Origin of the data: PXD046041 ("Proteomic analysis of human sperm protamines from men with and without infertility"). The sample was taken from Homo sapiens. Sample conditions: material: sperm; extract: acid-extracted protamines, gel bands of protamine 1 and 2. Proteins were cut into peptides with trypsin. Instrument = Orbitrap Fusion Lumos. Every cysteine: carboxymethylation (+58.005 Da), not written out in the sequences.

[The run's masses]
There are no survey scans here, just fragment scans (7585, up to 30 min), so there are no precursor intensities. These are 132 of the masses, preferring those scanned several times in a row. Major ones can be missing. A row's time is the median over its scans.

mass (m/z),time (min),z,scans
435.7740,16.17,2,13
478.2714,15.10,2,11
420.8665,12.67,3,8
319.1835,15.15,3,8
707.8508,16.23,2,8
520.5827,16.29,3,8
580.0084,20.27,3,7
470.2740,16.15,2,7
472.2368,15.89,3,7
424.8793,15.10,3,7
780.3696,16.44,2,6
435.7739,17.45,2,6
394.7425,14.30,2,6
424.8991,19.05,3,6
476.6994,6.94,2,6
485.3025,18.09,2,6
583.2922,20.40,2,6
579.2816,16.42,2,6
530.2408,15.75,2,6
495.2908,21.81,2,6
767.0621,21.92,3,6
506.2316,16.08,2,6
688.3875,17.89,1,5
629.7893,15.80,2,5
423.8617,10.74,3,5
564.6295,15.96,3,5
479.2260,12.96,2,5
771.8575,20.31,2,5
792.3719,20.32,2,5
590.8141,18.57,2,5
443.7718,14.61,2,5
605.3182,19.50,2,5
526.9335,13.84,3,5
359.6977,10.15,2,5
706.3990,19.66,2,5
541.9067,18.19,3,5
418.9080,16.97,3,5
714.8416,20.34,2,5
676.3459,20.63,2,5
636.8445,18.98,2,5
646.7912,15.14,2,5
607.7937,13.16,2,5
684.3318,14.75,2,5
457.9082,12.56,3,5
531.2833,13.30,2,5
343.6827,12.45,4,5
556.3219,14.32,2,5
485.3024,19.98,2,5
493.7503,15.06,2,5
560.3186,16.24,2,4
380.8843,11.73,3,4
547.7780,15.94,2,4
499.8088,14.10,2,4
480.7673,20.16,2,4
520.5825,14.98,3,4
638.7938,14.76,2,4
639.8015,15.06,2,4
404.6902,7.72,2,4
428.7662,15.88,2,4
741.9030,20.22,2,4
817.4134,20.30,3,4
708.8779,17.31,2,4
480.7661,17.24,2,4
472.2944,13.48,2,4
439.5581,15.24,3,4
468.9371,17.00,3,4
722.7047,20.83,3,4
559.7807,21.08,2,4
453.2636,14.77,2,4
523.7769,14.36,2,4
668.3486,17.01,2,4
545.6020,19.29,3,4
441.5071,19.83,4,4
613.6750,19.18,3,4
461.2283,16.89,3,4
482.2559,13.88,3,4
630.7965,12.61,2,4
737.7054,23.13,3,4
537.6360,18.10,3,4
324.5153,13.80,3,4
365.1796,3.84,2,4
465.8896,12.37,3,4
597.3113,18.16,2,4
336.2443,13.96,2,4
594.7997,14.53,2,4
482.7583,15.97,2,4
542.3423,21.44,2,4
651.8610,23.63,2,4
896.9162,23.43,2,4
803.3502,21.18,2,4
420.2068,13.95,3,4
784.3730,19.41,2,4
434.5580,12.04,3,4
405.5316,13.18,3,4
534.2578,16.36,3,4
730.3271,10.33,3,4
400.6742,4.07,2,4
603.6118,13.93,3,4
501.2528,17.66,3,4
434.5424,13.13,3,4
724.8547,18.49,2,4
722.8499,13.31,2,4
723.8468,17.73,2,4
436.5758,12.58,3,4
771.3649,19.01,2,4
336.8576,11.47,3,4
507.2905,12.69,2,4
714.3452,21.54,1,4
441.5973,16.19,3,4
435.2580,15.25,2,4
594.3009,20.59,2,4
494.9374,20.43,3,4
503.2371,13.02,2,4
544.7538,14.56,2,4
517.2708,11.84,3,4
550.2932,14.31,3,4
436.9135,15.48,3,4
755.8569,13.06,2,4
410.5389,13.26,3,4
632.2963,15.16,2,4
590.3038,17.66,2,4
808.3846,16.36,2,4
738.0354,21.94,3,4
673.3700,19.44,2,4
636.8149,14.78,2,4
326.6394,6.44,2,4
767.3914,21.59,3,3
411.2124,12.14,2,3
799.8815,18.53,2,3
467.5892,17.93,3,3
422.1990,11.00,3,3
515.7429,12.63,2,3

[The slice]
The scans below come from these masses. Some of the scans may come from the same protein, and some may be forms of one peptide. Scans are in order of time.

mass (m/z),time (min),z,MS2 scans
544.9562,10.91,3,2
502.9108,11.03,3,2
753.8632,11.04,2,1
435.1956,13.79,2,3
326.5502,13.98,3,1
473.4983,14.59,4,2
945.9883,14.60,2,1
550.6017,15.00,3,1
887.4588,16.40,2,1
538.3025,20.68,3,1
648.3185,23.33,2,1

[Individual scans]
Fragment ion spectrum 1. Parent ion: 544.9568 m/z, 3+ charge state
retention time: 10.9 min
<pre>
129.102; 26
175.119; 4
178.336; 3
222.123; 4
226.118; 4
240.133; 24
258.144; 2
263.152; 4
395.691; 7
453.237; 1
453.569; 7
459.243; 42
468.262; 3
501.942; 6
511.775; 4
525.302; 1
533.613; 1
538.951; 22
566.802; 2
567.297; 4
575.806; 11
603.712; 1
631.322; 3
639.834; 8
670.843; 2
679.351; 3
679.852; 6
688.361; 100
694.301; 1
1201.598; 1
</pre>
Ranked matches:
- EKPQQSPAIEHGRR (secure, 99%)
From: Myeloid leukemia factor 1 (MLF1, P58340)
Fragment ions:
<pre>
129.102; 26 (?)
175.119; 4 (y1)
178.336; 3 (?)
222.123; 4 (?)
226.118; 4 (int PQ)
240.133; 24 (b2-H2O)
258.144; 2 (b2)
263.152; 4 (y4²⁺)
395.691; 7 (?)
453.237; 1 (?)
453.569; 7 (?)
459.243; 42 (y12³⁺)
468.262; 3 (y8²⁺)
501.942; 6 (y13³⁺)
511.775; 4 (y9²⁺)
525.302; 1 (y4)
533.613; 1 (?)
538.951; 22 (parent-H2O³⁺)
566.802; 2 (y10-H2O²⁺)
567.297; 4 (y10-NH3²⁺)
575.806; 11 (y10²⁺)
603.712; 1 (?)
631.322; 3 (y11-NH3²⁺)
639.834; 8 (y11²⁺)
670.843; 2 (?)
679.351; 3 (y12-H2O²⁺)
679.852; 6 (y12-NH3²⁺)
688.361; 100 (y12²⁺)
694.301; 1 (?)
1201.598; 1 (?)
</pre>

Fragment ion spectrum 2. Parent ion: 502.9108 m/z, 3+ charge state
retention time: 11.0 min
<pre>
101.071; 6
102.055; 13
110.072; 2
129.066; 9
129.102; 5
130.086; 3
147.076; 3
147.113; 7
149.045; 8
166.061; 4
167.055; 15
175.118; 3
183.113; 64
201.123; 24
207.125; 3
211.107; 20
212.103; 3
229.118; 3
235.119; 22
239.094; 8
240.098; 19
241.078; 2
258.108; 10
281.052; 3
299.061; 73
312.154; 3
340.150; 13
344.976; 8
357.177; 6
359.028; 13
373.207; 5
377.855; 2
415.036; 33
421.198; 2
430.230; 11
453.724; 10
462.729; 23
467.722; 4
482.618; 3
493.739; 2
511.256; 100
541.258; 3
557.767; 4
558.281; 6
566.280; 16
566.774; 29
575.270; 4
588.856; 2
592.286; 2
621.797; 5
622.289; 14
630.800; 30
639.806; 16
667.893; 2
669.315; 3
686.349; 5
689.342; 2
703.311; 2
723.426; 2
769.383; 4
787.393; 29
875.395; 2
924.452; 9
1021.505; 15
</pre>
Ranked matches:
- EVEQPHTQQGPEK (secure, 99%)
From: Leucine-rich repeat-containing protein 37A (LRRC37A, A6NMS7) (or a close relative)
Fragment ions:
<pre>
101.071; 6 (Q immonium)
102.055; 13 (a1)
110.072; 2 (H immonium)
129.066; 9 (?)
129.102; 5 (y1-H2O)
130.086; 3 (y1-NH3)
147.076; 3 (?)
147.113; 7 (y1)
149.045; 8 (?)
166.061; 4 (?)
167.055; 15 (?)
175.118; 3 (?)
183.113; 64 (?)
201.123; 24 (a2)
207.125; 3 (int PH-CO)
211.107; 20 (b2-H2O)
212.103; 3 (?)
229.118; 3 (b2)
235.119; 22 (int PH)
239.094; 8 (?)
240.098; 19 (int EQ-H2O)
241.078; 2 (?)
258.108; 10 (int EQ)
281.052; 3 (?)
299.061; 73 (?)
312.154; 3 (?)
340.150; 13 (b3-H2O)
344.976; 8 (?)
357.177; 6 (int VEQ)
359.028; 13 (?)
373.207; 5 (y3)
377.855; 2 (?)
415.036; 33 (?)
421.198; 2 (?)
430.230; 11 (y4)
453.724; 10 (y8-H2O²⁺)
462.729; 23 (y8²⁺)
467.722; 4 (?)
482.618; 3 (?)
493.739; 2 (?)
511.256; 100 (y9²⁺)
541.258; 3 (y5-NH3)
557.767; 4 (?)
558.281; 6 (?)
566.280; 16 (y10-H2O²⁺)
566.774; 29 (y10-NH3²⁺)
575.270; 4 (?)
588.856; 2 (?)
592.286; 2 (int PHTQQ)
621.797; 5 (?)
622.289; 14 (?)
630.800; 30 (y11-H2O²⁺)
639.806; 16 (y11²⁺)
667.893; 2 (?)
669.315; 3 (y6-NH3)
686.349; 5 (y6)
689.342; 2 (y12²⁺)
703.311; 2 (?)
723.426; 2 (?)
769.383; 4 (y7-H2O)
787.393; 29 (y7)
875.395; 2 (?)
924.452; 9 (y8)
1021.505; 15 (y9)
</pre>

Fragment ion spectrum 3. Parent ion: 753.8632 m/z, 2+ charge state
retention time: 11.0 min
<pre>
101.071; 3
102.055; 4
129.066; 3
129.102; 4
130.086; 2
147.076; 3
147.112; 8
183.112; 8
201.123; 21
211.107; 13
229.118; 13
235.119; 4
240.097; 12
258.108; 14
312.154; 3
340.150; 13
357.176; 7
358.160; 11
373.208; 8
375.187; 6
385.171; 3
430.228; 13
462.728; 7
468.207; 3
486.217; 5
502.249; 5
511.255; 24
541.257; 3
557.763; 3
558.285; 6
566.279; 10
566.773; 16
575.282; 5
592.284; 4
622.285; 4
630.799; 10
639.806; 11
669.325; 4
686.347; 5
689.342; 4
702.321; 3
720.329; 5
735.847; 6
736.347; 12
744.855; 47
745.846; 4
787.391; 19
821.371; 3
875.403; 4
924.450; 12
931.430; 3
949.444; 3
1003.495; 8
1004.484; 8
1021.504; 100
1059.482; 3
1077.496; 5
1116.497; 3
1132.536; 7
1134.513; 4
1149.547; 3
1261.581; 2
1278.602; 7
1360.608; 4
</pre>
The same neutral mass as scan 2, in a different charge state and at about the same time. The peaks in common include that scan's y6, y7, y8, y8²⁺, y9, y9²⁺, y11²⁺ and y12²⁺.
Ranked matches:
- EVEQPHTQQGPEK (secure, 99%)
From: Leucine-rich repeat-containing protein 37A (LRRC37A, A6NMS7) (or a close relative)
Fragment ions:
<pre>
101.071; 3 (Q immonium)
102.055; 4 (a1)
129.066; 3 (?)
129.102; 4 (y1-H2O)
130.086; 2 (y1-NH3)
147.076; 3 (?)
147.112; 8 (y1)
183.112; 8 (?)
201.123; 21 (a2)
211.107; 13 (b2-H2O)
229.118; 13 (b2)
235.119; 4 (int PH)
240.097; 12 (int EQ-H2O)
258.108; 14 (int EQ)
312.154; 3 (?)
340.150; 13 (b3-H2O)
357.176; 7 (int VEQ)
358.160; 11 (b3)
373.208; 8 (y3)
375.187; 6 (?)
385.171; 3 (?)
430.228; 13 (y4)
462.728; 7 (y8²⁺)
468.207; 3 (b4-H2O)
486.217; 5 (b4)
502.249; 5 (y9-H2O²⁺)
511.255; 24 (y9²⁺)
541.257; 3 (y5-NH3)
557.763; 3 (?)
558.285; 6 (y5)
566.279; 10 (y10-H2O²⁺)
566.773; 16 (y10-NH3²⁺)
575.282; 5 (y10²⁺)
592.284; 4 (int PHTQQ)
622.285; 4 (?)
630.799; 10 (y11-H2O²⁺)
639.806; 11 (y11²⁺)
669.325; 4 (?)
686.347; 5 (y6)
689.342; 4 (y12²⁺)
702.321; 3 (b6-H2O)
720.329; 5 (b6)
735.847; 6 (?)
736.347; 12 (?)
744.855; 47 (parent-H2O²⁺)
745.846; 4 (?)
787.391; 19 (y7)
821.371; 3 (b7)
875.403; 4 (?)
924.450; 12 (y8)
931.430; 3 (b8-H2O)
949.444; 3 (?)
1003.495; 8 (y9-H2O)
1004.484; 8 (y9-NH3)
1021.504; 100 (y9)
1059.482; 3 (b9-H2O)
1077.496; 5 (b9)
1116.497; 3 (b10-H2O)
1132.536; 7 (y10-NH3)
1134.513; 4 (b10)
1149.547; 3 (?)
1261.581; 2 (y11-NH3)
1278.602; 7 (y11)
1360.608; 4 (b12)
</pre>

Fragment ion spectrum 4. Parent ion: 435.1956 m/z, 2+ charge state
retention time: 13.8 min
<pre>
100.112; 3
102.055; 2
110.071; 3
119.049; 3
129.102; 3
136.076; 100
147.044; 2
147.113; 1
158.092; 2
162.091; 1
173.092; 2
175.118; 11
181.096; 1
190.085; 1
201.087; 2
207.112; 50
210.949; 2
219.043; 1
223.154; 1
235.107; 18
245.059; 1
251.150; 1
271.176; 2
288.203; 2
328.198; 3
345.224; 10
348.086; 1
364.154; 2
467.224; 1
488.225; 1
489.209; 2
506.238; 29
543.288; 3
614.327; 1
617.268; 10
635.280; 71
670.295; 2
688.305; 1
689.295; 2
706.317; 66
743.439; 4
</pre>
Ranked matches:
- YAECGLR (secure, 99%)
From: Phospholipid hydroperoxide glutathione peroxidase GPX4 (GPX4, P36969)
Fragment ions:
<pre>
100.112; 3 (?)
102.055; 2 (E immonium)
110.071; 3 (?)
119.049; 3 (?)
129.102; 3 (?)
136.076; 100 (Y immonium)
147.044; 2 (?)
147.113; 1 (?)
158.092; 2 (y1-NH3)
162.091; 1 (?)
173.092; 2 (int AE-CO)
175.118; 11 (y1)
181.096; 1 (?)
190.085; 1 (?)
201.087; 2 (int AE)
207.112; 50 (a2)
210.949; 2 (?)
219.043; 1 (int CG)
223.154; 1 (?)
235.107; 18 (b2)
245.059; 1 (?)
251.150; 1 (?)
271.176; 2 (y2-NH3)
288.203; 2 (y2)
328.198; 3 (y3-NH3)
345.224; 10 (y3)
348.086; 1 (int ECG)
364.154; 2 (b3)
467.224; 1 (?)
488.225; 1 (y4-H2O)
489.209; 2 (y4-NH3)
506.238; 29 (y4)
543.288; 3 (?)
614.327; 1 (?)
617.268; 10 (y5-H2O)
635.280; 71 (y5)
670.295; 2 (?)
688.305; 1 (y6-H2O)
689.295; 2 (y6-NH3)
706.317; 66 (y6)
743.439; 4 (?)
</pre>

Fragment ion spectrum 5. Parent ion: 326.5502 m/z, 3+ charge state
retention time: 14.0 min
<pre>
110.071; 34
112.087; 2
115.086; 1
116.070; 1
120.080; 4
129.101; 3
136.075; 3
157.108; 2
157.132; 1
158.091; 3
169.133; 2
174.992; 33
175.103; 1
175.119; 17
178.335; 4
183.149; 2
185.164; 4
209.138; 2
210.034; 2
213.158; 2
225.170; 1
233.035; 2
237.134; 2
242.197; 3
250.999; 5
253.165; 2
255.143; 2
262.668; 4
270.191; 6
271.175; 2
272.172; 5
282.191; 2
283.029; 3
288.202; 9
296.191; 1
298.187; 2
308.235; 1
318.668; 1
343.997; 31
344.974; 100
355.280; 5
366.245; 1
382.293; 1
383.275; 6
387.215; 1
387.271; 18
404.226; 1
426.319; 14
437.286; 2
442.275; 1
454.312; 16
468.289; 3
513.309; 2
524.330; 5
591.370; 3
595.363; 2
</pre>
Ranked matches:
- RLIAHVIR (secure, 99%)
From: Leucine-rich repeat-containing protein 37A (LRRC37A, A6NMS7) (or a close relative)
Fragment ions:
<pre>
110.071; 34 (H immonium)
112.087; 2 (R-NH3 immonium)
115.086; 1 (?)
116.070; 1 (?)
120.080; 4 (?)
129.101; 3 (?)
136.075; 3 (?)
157.108; 2 (y1-H2O)
157.132; 1 (?)
158.091; 3 (y1-NH3)
169.133; 2 (?)
174.992; 33 (?)
175.103; 1 (?)
175.119; 17 (y1)
178.335; 4 (?)
183.149; 2 (?)
185.164; 4 (?)
209.138; 2 (?)
210.034; 2 (?)
213.158; 2 (?)
225.170; 1 (?)
233.035; 2 (?)
237.134; 2 (?)
242.197; 3 (a2)
250.999; 5 (?)
253.165; 2 (b2-NH3)
255.143; 2 (?)
262.668; 4 (y4²⁺)
270.191; 6 (b2)
271.175; 2 (y2-NH3)
272.172; 5 (?)
282.191; 2 (?)
283.029; 3 (?)
288.202; 9 (y2)
296.191; 1 (b5²⁺)
298.187; 2 (y5²⁺)
308.235; 1 (?)
318.668; 1 (?)
343.997; 31 (?)
344.974; 100 (?)
355.280; 5 (a3)
366.245; 1 (b3-NH3)
382.293; 1 (?)
383.275; 6 (b3)
387.215; 1 (?)
387.271; 18 (y3)
404.226; 1 (?)
426.319; 14 (a4)
437.286; 2 (b4-NH3)
442.275; 1 (?)
454.312; 16 (b4)
468.289; 3 (?)
513.309; 2 (?)
524.330; 5 (y4)
591.370; 3 (b5)
595.363; 2 (y5)
</pre>

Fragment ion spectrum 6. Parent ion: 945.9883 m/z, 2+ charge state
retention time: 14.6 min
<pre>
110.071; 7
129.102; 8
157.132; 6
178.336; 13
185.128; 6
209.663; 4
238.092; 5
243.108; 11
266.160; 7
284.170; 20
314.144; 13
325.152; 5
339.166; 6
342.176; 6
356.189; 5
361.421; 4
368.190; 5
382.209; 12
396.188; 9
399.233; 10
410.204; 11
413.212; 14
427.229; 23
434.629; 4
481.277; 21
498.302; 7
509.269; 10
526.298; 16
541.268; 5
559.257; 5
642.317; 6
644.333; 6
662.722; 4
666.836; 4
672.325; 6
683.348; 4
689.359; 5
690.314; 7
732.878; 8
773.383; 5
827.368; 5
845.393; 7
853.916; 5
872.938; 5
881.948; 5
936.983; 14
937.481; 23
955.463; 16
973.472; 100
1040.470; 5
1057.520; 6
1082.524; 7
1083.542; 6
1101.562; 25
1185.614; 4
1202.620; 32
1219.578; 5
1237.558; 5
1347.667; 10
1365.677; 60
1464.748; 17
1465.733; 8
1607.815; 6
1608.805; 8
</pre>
Ranked matches:
- LAGNAVYTKPSFTQEHK (secure, 99%)
From: Leucine-rich repeat-containing protein 37A (LRRC37A, A6NMS7) (or a close relative)
Fragment ions:
<pre>
110.071; 7 (H immonium)
129.102; 8 (y1-H2O)
157.132; 6 (a2)
178.336; 13 (?)
185.128; 6 (b2)
209.663; 4 (?)
238.092; 5 (?)
243.108; 11 (int AGN)
266.160; 7 (y2-H2O)
284.170; 20 (y2)
314.144; 13 (int AGNA)
325.152; 5 (?)
339.166; 6 (b4-NH3)
342.176; 6 (int GNAV)
356.189; 5 (b4)
361.421; 4 (?)
368.190; 5 (?)
382.209; 12 (?)
396.188; 9 (y3-NH3)
399.233; 10 (a5)
410.204; 11 (b5-NH3)
413.212; 14 (y3)
427.229; 23 (b5)
434.629; 4 (?)
481.277; 21 (?)
498.302; 7 (a6)
509.269; 10 (b6-NH3)
526.298; 16 (b6)
541.268; 5 (y4)
559.257; 5 (?)
642.317; 6 (y5)
644.333; 6 (?)
662.722; 4 (?)
666.836; 4 (?)
672.325; 6 (b7-NH3)
683.348; 4 (y11²⁺)
689.359; 5 (b7)
690.314; 7 (?)
732.878; 8 (y12²⁺)
773.383; 5 (b8-NH3)
827.368; 5 (?)
845.393; 7 (?)
853.916; 5 (y15²⁺)
872.938; 5 (b16²⁺)
881.948; 5 (?)
936.983; 14 (parent-H2O²⁺)
937.481; 23 (parent-NH3²⁺)
955.463; 16 (y8-H2O)
973.472; 100 (y8)
1040.470; 5 (?)
1057.520; 6 (?)
1082.524; 7 (?)
1083.542; 6 (y9-H2O)
1101.562; 25 (y9)
1185.614; 4 (?)
1202.620; 32 (y10)
1219.578; 5 (?)
1237.558; 5 (?)
1347.667; 10 (y11-H2O)
1365.677; 60 (y11)
1464.748; 17 (y12)
1465.733; 8 (?)
1607.815; 6 (b15)
1608.805; 8 (b15 isotope)
</pre>

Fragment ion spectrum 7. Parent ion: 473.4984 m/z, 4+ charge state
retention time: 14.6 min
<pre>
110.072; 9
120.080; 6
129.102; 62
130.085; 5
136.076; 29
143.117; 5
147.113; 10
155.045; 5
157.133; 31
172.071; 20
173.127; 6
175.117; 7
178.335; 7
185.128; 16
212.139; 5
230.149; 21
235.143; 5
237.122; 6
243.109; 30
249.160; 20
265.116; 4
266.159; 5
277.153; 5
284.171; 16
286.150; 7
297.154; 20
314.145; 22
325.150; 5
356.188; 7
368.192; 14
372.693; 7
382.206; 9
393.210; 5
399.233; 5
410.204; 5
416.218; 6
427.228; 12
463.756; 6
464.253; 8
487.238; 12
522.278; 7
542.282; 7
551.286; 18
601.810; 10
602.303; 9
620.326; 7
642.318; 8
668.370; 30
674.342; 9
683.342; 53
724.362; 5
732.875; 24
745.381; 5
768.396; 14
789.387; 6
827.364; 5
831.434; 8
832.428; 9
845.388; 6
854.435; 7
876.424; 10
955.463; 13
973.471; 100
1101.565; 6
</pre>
Same neutral mass as scan 6, in a different charge state and at about the same time. Recurring here: that scan's b4, b5, y2, y5, y8, y9, y11²⁺ and y12²⁺.
Ranked matches:
- LAGNAVYTKPSFTQEHK (secure, 99%)
From: Leucine-rich repeat-containing protein 37A (LRRC37A, A6NMS7) (or a close relative)
Fragment ions:
<pre>
110.072; 9 (H immonium)
120.080; 6 (F immonium)
129.102; 62 (y1-H2O)
130.085; 5 (y1-NH3)
136.076; 29 (Y immonium)
143.117; 5 (?)
147.113; 10 (y1)
155.045; 5 (?)
157.133; 31 (a2)
172.071; 20 (int GN)
173.127; 6 (?)
175.117; 7 (?)
178.335; 7 (?)
185.128; 16 (b2)
212.139; 5 (int TK-H2O)
230.149; 21 (int TK)
235.143; 5 (?)
237.122; 6 (int YT-CO)
243.109; 30 (int AGN)
249.160; 20 (?)
265.116; 4 (int YT)
266.159; 5 (y2-H2O)
277.153; 5 (?)
284.171; 16 (y2)
286.150; 7 (?)
297.154; 20 (?)
314.145; 22 (int AGNA)
325.150; 5 (?)
356.188; 7 (b4)
368.192; 14 (?)
372.693; 7 (?)
382.206; 9 (?)
393.210; 5 (int YTK)
399.233; 5 (a5)
410.204; 5 (b5-NH3)
416.218; 6 (?)
427.228; 12 (b5)
463.756; 6 (?)
464.253; 8 (?)
487.238; 12 (y8²⁺)
522.278; 7 (?)
542.282; 7 (y9-H2O²⁺)
551.286; 18 (y9²⁺)
601.810; 10 (y10²⁺)
602.303; 9 (?)
620.326; 7 (?)
642.318; 8 (y5)
668.370; 30 (?)
674.342; 9 (y11-H2O²⁺)
683.342; 53 (y11²⁺)
724.362; 5 (y12-NH3²⁺)
732.875; 24 (y12²⁺)
745.381; 5 (?)
768.396; 14 (y13²⁺)
789.387; 6 (y6)
827.364; 5 (?)
831.434; 8 (?)
832.428; 9 (?)
845.388; 6 (?)
854.435; 7 (?)
876.424; 10 (y7)
955.463; 13 (y8-H2O)
973.471; 100 (y8)
1101.565; 6 (y9)
</pre>

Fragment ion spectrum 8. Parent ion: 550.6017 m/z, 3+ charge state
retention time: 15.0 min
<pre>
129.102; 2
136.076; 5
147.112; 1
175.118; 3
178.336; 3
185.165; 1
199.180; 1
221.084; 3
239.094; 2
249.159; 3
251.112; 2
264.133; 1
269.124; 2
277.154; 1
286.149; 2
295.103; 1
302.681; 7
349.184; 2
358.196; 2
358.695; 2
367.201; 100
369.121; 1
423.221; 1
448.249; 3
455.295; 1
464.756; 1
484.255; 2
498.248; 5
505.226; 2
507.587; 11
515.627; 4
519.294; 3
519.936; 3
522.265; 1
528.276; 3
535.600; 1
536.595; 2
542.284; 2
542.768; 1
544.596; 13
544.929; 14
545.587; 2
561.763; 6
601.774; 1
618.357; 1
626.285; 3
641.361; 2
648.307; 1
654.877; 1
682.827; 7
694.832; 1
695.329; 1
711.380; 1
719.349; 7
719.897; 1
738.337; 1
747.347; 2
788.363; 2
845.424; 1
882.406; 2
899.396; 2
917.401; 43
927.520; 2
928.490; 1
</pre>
Ranked matches:
- ERLELCDERVSSR (secure, 99%)
From: Cytochrome b-c1 complex subunit 6, mitochondrial (UQCRH, P07919)
Fragment ions:
<pre>
129.102; 2 (?)
136.076; 5 (?)
147.112; 1 (?)
175.118; 3 (y1)
178.336; 3 (?)
185.165; 1 (?)
199.180; 1 (?)
221.084; 3 (?)
239.094; 2 (?)
249.159; 3 (?)
251.112; 2 (?)
264.133; 1 (?)
269.124; 2 (b2-NH3)
277.154; 1 (?)
286.149; 2 (b2)
295.103; 1 (?)
302.681; 7 (y5²⁺)
349.184; 2 (y3)
358.196; 2 (y6-H2O²⁺)
358.695; 2 (y6-NH3²⁺)
367.201; 100 (y6²⁺)
369.121; 1 (?)
423.221; 1 (?)
448.249; 3 (y4)
455.295; 1 (?)
464.756; 1 (?)
484.255; 2 (?)
498.248; 5 (?)
505.226; 2 (y8²⁺)
507.587; 11 (y12³⁺)
515.627; 4 (?)
519.294; 3 (?)
519.936; 3 (?)
522.265; 1 (?)
528.276; 3 (b4)
535.600; 1 (?)
536.595; 2 (?)
542.284; 2 (?)
542.768; 1 (?)
544.596; 13 (parent-H2O³⁺)
544.929; 14 (parent-NH3³⁺)
545.587; 2 (?)
561.763; 6 (y9²⁺)
601.774; 1 (b9²⁺)
618.357; 1 (?)
626.285; 3 (y10²⁺)
641.361; 2 (b5)
648.307; 1 (?)
654.877; 1 (?)
682.827; 7 (y11²⁺)
694.832; 1 (b11²⁺)
695.329; 1 (b11²⁺ isotope)
711.380; 1 (?)
719.349; 7 (?)
719.897; 1 (?)
738.337; 1 (b12²⁺)
747.347; 2 (?)
788.363; 2 (?)
845.424; 1 (?)
882.406; 2 (?)
899.396; 2 (b7-H2O)
917.401; 43 (b7)
927.520; 2 (?)
928.490; 1 (?)
</pre>

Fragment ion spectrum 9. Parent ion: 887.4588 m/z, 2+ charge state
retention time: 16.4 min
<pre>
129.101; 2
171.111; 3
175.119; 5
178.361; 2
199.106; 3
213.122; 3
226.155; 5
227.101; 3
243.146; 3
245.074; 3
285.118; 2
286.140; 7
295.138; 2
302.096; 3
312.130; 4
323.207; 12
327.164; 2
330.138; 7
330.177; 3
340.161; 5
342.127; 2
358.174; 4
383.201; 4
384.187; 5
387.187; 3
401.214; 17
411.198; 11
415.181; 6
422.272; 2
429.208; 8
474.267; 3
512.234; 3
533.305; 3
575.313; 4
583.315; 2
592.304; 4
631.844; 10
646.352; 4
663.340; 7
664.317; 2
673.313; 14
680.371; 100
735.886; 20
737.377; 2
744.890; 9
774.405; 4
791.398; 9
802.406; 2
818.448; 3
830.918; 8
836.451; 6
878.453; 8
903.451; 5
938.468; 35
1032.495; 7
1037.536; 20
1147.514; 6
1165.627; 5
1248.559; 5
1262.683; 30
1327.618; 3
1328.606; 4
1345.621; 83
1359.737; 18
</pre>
Ranked matches:
- IGDEPPKVFQASTQTR (secure, 99%)
From: Myeloid leukemia factor 1 (MLF1, P58340)
Fragment ions:
<pre>
129.101; 2 (?)
171.111; 3 (b2)
175.119; 5 (y1)
178.361; 2 (?)
199.106; 3 (int EP-CO)
213.122; 3 (?)
226.155; 5 (int PK)
227.101; 3 (int EP)
243.146; 3 (?)
245.074; 3 (int DE)
285.118; 2 (?)
286.140; 7 (b3)
295.138; 2 (?)
302.096; 3 (int GDE)
312.130; 4 (?)
323.207; 12 (int PPK)
327.164; 2 (?)
330.138; 7 (?)
330.177; 3 (?)
340.161; 5 (?)
342.127; 2 (int DEP)
358.174; 4 (?)
383.201; 4 (?)
384.187; 5 (?)
387.187; 3 (a4)
401.214; 17 (?)
411.198; 11 (?)
415.181; 6 (b4)
422.272; 2 (int PPKV)
429.208; 8 (?)
474.267; 3 (?)
512.234; 3 (b5)
533.305; 3 (?)
575.313; 4 (?)
583.315; 2 (y10²⁺)
592.304; 4 (y5)
631.844; 10 (y11²⁺)
646.352; 4 (?)
663.340; 7 (y6)
664.317; 2 (?)
673.313; 14 (?)
680.371; 100 (y12²⁺)
735.886; 20 (y13-H2O²⁺)
737.377; 2 (b7)
744.890; 9 (y13²⁺)
774.405; 4 (?)
791.398; 9 (y7)
802.406; 2 (y14²⁺)
818.448; 3 (?)
830.918; 8 (y15²⁺)
836.451; 6 (b8)
878.453; 8 (parent-H2O²⁺)
903.451; 5 (?)
938.468; 35 (y8)
1032.495; 7 (?)
1037.536; 20 (y9)
1147.514; 6 (?)
1165.627; 5 (y10)
1248.559; 5 (?)
1262.683; 30 (y11)
1327.618; 3 (?)
1328.606; 4 (?)
1345.621; 83 (?)
1359.737; 18 (y12)
</pre>

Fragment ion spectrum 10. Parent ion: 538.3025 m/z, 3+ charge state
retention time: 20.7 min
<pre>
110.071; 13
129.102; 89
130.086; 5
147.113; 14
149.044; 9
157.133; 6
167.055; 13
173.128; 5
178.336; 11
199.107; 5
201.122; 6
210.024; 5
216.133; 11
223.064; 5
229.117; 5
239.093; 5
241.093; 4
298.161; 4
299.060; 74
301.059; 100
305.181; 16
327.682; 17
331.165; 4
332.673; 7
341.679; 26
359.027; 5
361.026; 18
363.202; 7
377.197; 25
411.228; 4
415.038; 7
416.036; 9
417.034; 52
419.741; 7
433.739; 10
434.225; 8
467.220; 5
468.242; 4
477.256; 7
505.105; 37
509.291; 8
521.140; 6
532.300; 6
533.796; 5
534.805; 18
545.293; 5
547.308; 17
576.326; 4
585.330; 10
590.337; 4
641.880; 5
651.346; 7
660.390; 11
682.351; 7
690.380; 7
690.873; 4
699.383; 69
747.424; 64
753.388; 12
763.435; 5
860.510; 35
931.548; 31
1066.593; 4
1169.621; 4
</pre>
Ranked matches:
- SKDLTHAISILESAK (secure, 99%)
From: Leucine-rich repeat-containing protein 37A (LRRC37A, A6NMS7)
Fragment ions:
<pre>
110.071; 13 (H immonium)
129.102; 89 (y1-H2O)
130.086; 5 (y1-NH3)
147.113; 14 (y1)
149.044; 9 (?)
157.133; 6 (?)
167.055; 13 (?)
173.128; 5 (?)
178.336; 11 (?)
199.107; 5 (b2-NH3)
201.122; 6 (y2-NH3)
210.024; 5 (?)
216.133; 11 (b2)
223.064; 5 (?)
229.117; 5 (int DL)
239.093; 5 (?)
241.093; 4 (?)
298.161; 4 (?)
299.060; 74 (?)
301.059; 100 (?)
305.181; 16 (y3)
327.682; 17 (?)
331.165; 4 (b3)
332.673; 7 (b6-H2O²⁺)
341.679; 26 (b6²⁺)
359.027; 5 (?)
361.026; 18 (?)
363.202; 7 (?)
377.197; 25 (b7²⁺)
411.228; 4 (?)
415.038; 7 (?)
416.036; 9 (?)
417.034; 52 (?)
419.741; 7 (?)
433.739; 10 (b8²⁺)
434.225; 8 (y4)
467.220; 5 (?)
468.242; 4 (?)
477.256; 7 (b9²⁺)
505.105; 37 (?)
509.291; 8 (y14³⁺)
521.140; 6 (?)
532.300; 6 (parent-H2O³⁺)
533.796; 5 (b10²⁺)
534.805; 18 (y10²⁺)
545.293; 5 (b5)
547.308; 17 (y5)
576.326; 4 (y11-H2O²⁺)
585.330; 10 (y11²⁺)
590.337; 4 (b11²⁺)
641.880; 5 (?)
651.346; 7 (?)
660.390; 11 (y6)
682.351; 7 (b6)
690.380; 7 (y13-H2O²⁺)
690.873; 4 (y13-NH3²⁺)
699.383; 69 (y13²⁺)
747.424; 64 (y7)
753.388; 12 (b7)
763.435; 5 (y14²⁺)
860.510; 35 (y8)
931.548; 31 (y9)
1066.593; 4 (b10)
1169.621; 4 (?)
</pre>

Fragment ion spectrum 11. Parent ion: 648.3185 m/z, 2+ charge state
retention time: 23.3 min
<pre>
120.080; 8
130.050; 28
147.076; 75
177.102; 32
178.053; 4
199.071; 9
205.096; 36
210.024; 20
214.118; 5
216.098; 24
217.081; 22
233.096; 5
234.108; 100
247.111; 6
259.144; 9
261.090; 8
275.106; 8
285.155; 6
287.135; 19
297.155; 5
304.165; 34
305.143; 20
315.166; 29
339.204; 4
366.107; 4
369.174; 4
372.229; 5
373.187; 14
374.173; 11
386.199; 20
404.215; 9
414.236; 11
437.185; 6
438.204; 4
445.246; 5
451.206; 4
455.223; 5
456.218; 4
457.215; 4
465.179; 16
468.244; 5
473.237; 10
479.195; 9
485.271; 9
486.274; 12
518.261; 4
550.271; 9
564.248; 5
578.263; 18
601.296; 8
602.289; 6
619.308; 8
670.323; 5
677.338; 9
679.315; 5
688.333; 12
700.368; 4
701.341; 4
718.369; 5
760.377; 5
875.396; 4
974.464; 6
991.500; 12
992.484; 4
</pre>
Ranked matches:
- GFVCIVTNVASQ (secure, 99%)
From: Phospholipid hydroperoxide glutathione peroxidase GPX4 (GPX4, P36969)
Fragment ions:
<pre>
120.080; 8 (F immonium)
130.050; 28 (y1-NH3)
147.076; 75 (y1)
177.102; 32 (a2)
178.053; 4 (?)
199.071; 9 (?)
205.096; 36 (b2)
210.024; 20 (?)
214.118; 5 (int NV)
216.098; 24 (y2-H2O)
217.081; 22 (y2-NH3)
233.096; 5 (int VC-CO)
234.108; 100 (y2)
247.111; 6 (int CI-CO)
259.144; 9 (?)
261.090; 8 (int VC)
275.106; 8 (int CI)
285.155; 6 (int NVA)
287.135; 19 (y3-H2O)
297.155; 5 (int VTN-H2O)
304.165; 34 (b3)
305.143; 20 (y3)
315.166; 29 (int VTN)
339.204; 4 (?)
366.107; 4 (?)
369.174; 4 (?)
372.229; 5 (?)
373.187; 14 (?)
374.173; 11 (int VCI)
386.199; 20 (y4-H2O)
404.215; 9 (y4)
414.236; 11 (int VTNV)
437.185; 6 (a4)
438.204; 4 (?)
445.246; 5 (?)
451.206; 4 (?)
455.223; 5 (?)
456.218; 4 (?)
457.215; 4 (?)
465.179; 16 (b4)
468.244; 5 (?)
473.237; 10 (?)
479.195; 9 (?)
485.271; 9 (?)
486.274; 12 (?)
518.261; 4 (y5)
550.271; 9 (a5)
564.248; 5 (?)
578.263; 18 (b5)
601.296; 8 (y6-H2O)
602.289; 6 (y6-NH3)
619.308; 8 (y6)
670.323; 5 (?)
677.338; 9 (b6)
679.315; 5 (?)
688.333; 12 (?)
700.368; 4 (y7-H2O)
701.341; 4 (y7-NH3)
718.369; 5 (y7)
760.377; 5 (b7-H2O)
875.396; 4 (b8-NH3)
974.464; 6 (b9-NH3)
991.500; 12 (b9)
992.484; 4 (y9)
</pre>

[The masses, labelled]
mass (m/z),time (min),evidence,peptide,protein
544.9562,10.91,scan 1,EKPQQSPAIEHGRR,MLF1
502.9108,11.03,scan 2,EVEQPHTQQGPEK,LRRC37A (or a close relative)
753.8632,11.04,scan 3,EVEQPHTQQGPEK,LRRC37A (or a close relative)
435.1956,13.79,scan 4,YAECGLR,GPX4
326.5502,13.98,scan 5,RLIAHVIR,LRRC37A (or a close relative)
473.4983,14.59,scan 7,LAGNAVYTKPSFTQEHK,LRRC37A (or a close relative)
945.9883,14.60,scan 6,LAGNAVYTKPSFTQEHK,LRRC37A (or a close relative)
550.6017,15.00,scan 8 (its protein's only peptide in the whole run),ERLELCDERVSSR,UQCRH (rests on one peptide)
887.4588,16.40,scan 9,IGDEPPKVFQASTQTR,MLF1
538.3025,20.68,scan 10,SKDLTHAISILESAK,LRRC37A
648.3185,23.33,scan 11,GFVCIVTNVASQ,GPX4

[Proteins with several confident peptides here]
- Scans 1 and 9: 2 peptides of Myeloid leukemia factor 1 (MLF1, P58340). These scans cover residues 116-131 and 235-248 of its 268 residues.
- Scans 2, 3, 5, 6, 7 and 10: 4 peptides of Leucine-rich repeat-containing protein 37A (LRRC37A, A6NMS7). These scans cover residues 1213-1242, 1272-1286 and 1492-1499 of its 1700 residues. 3 of the peptides could also come from a close relative.
- Scans 4 and 11: 2 peptides of Phospholipid hydroperoxide glutathione peroxidase GPX4 (GPX4, P36969). These scans cover residues 61-72 and 90-96 of its 197 residues.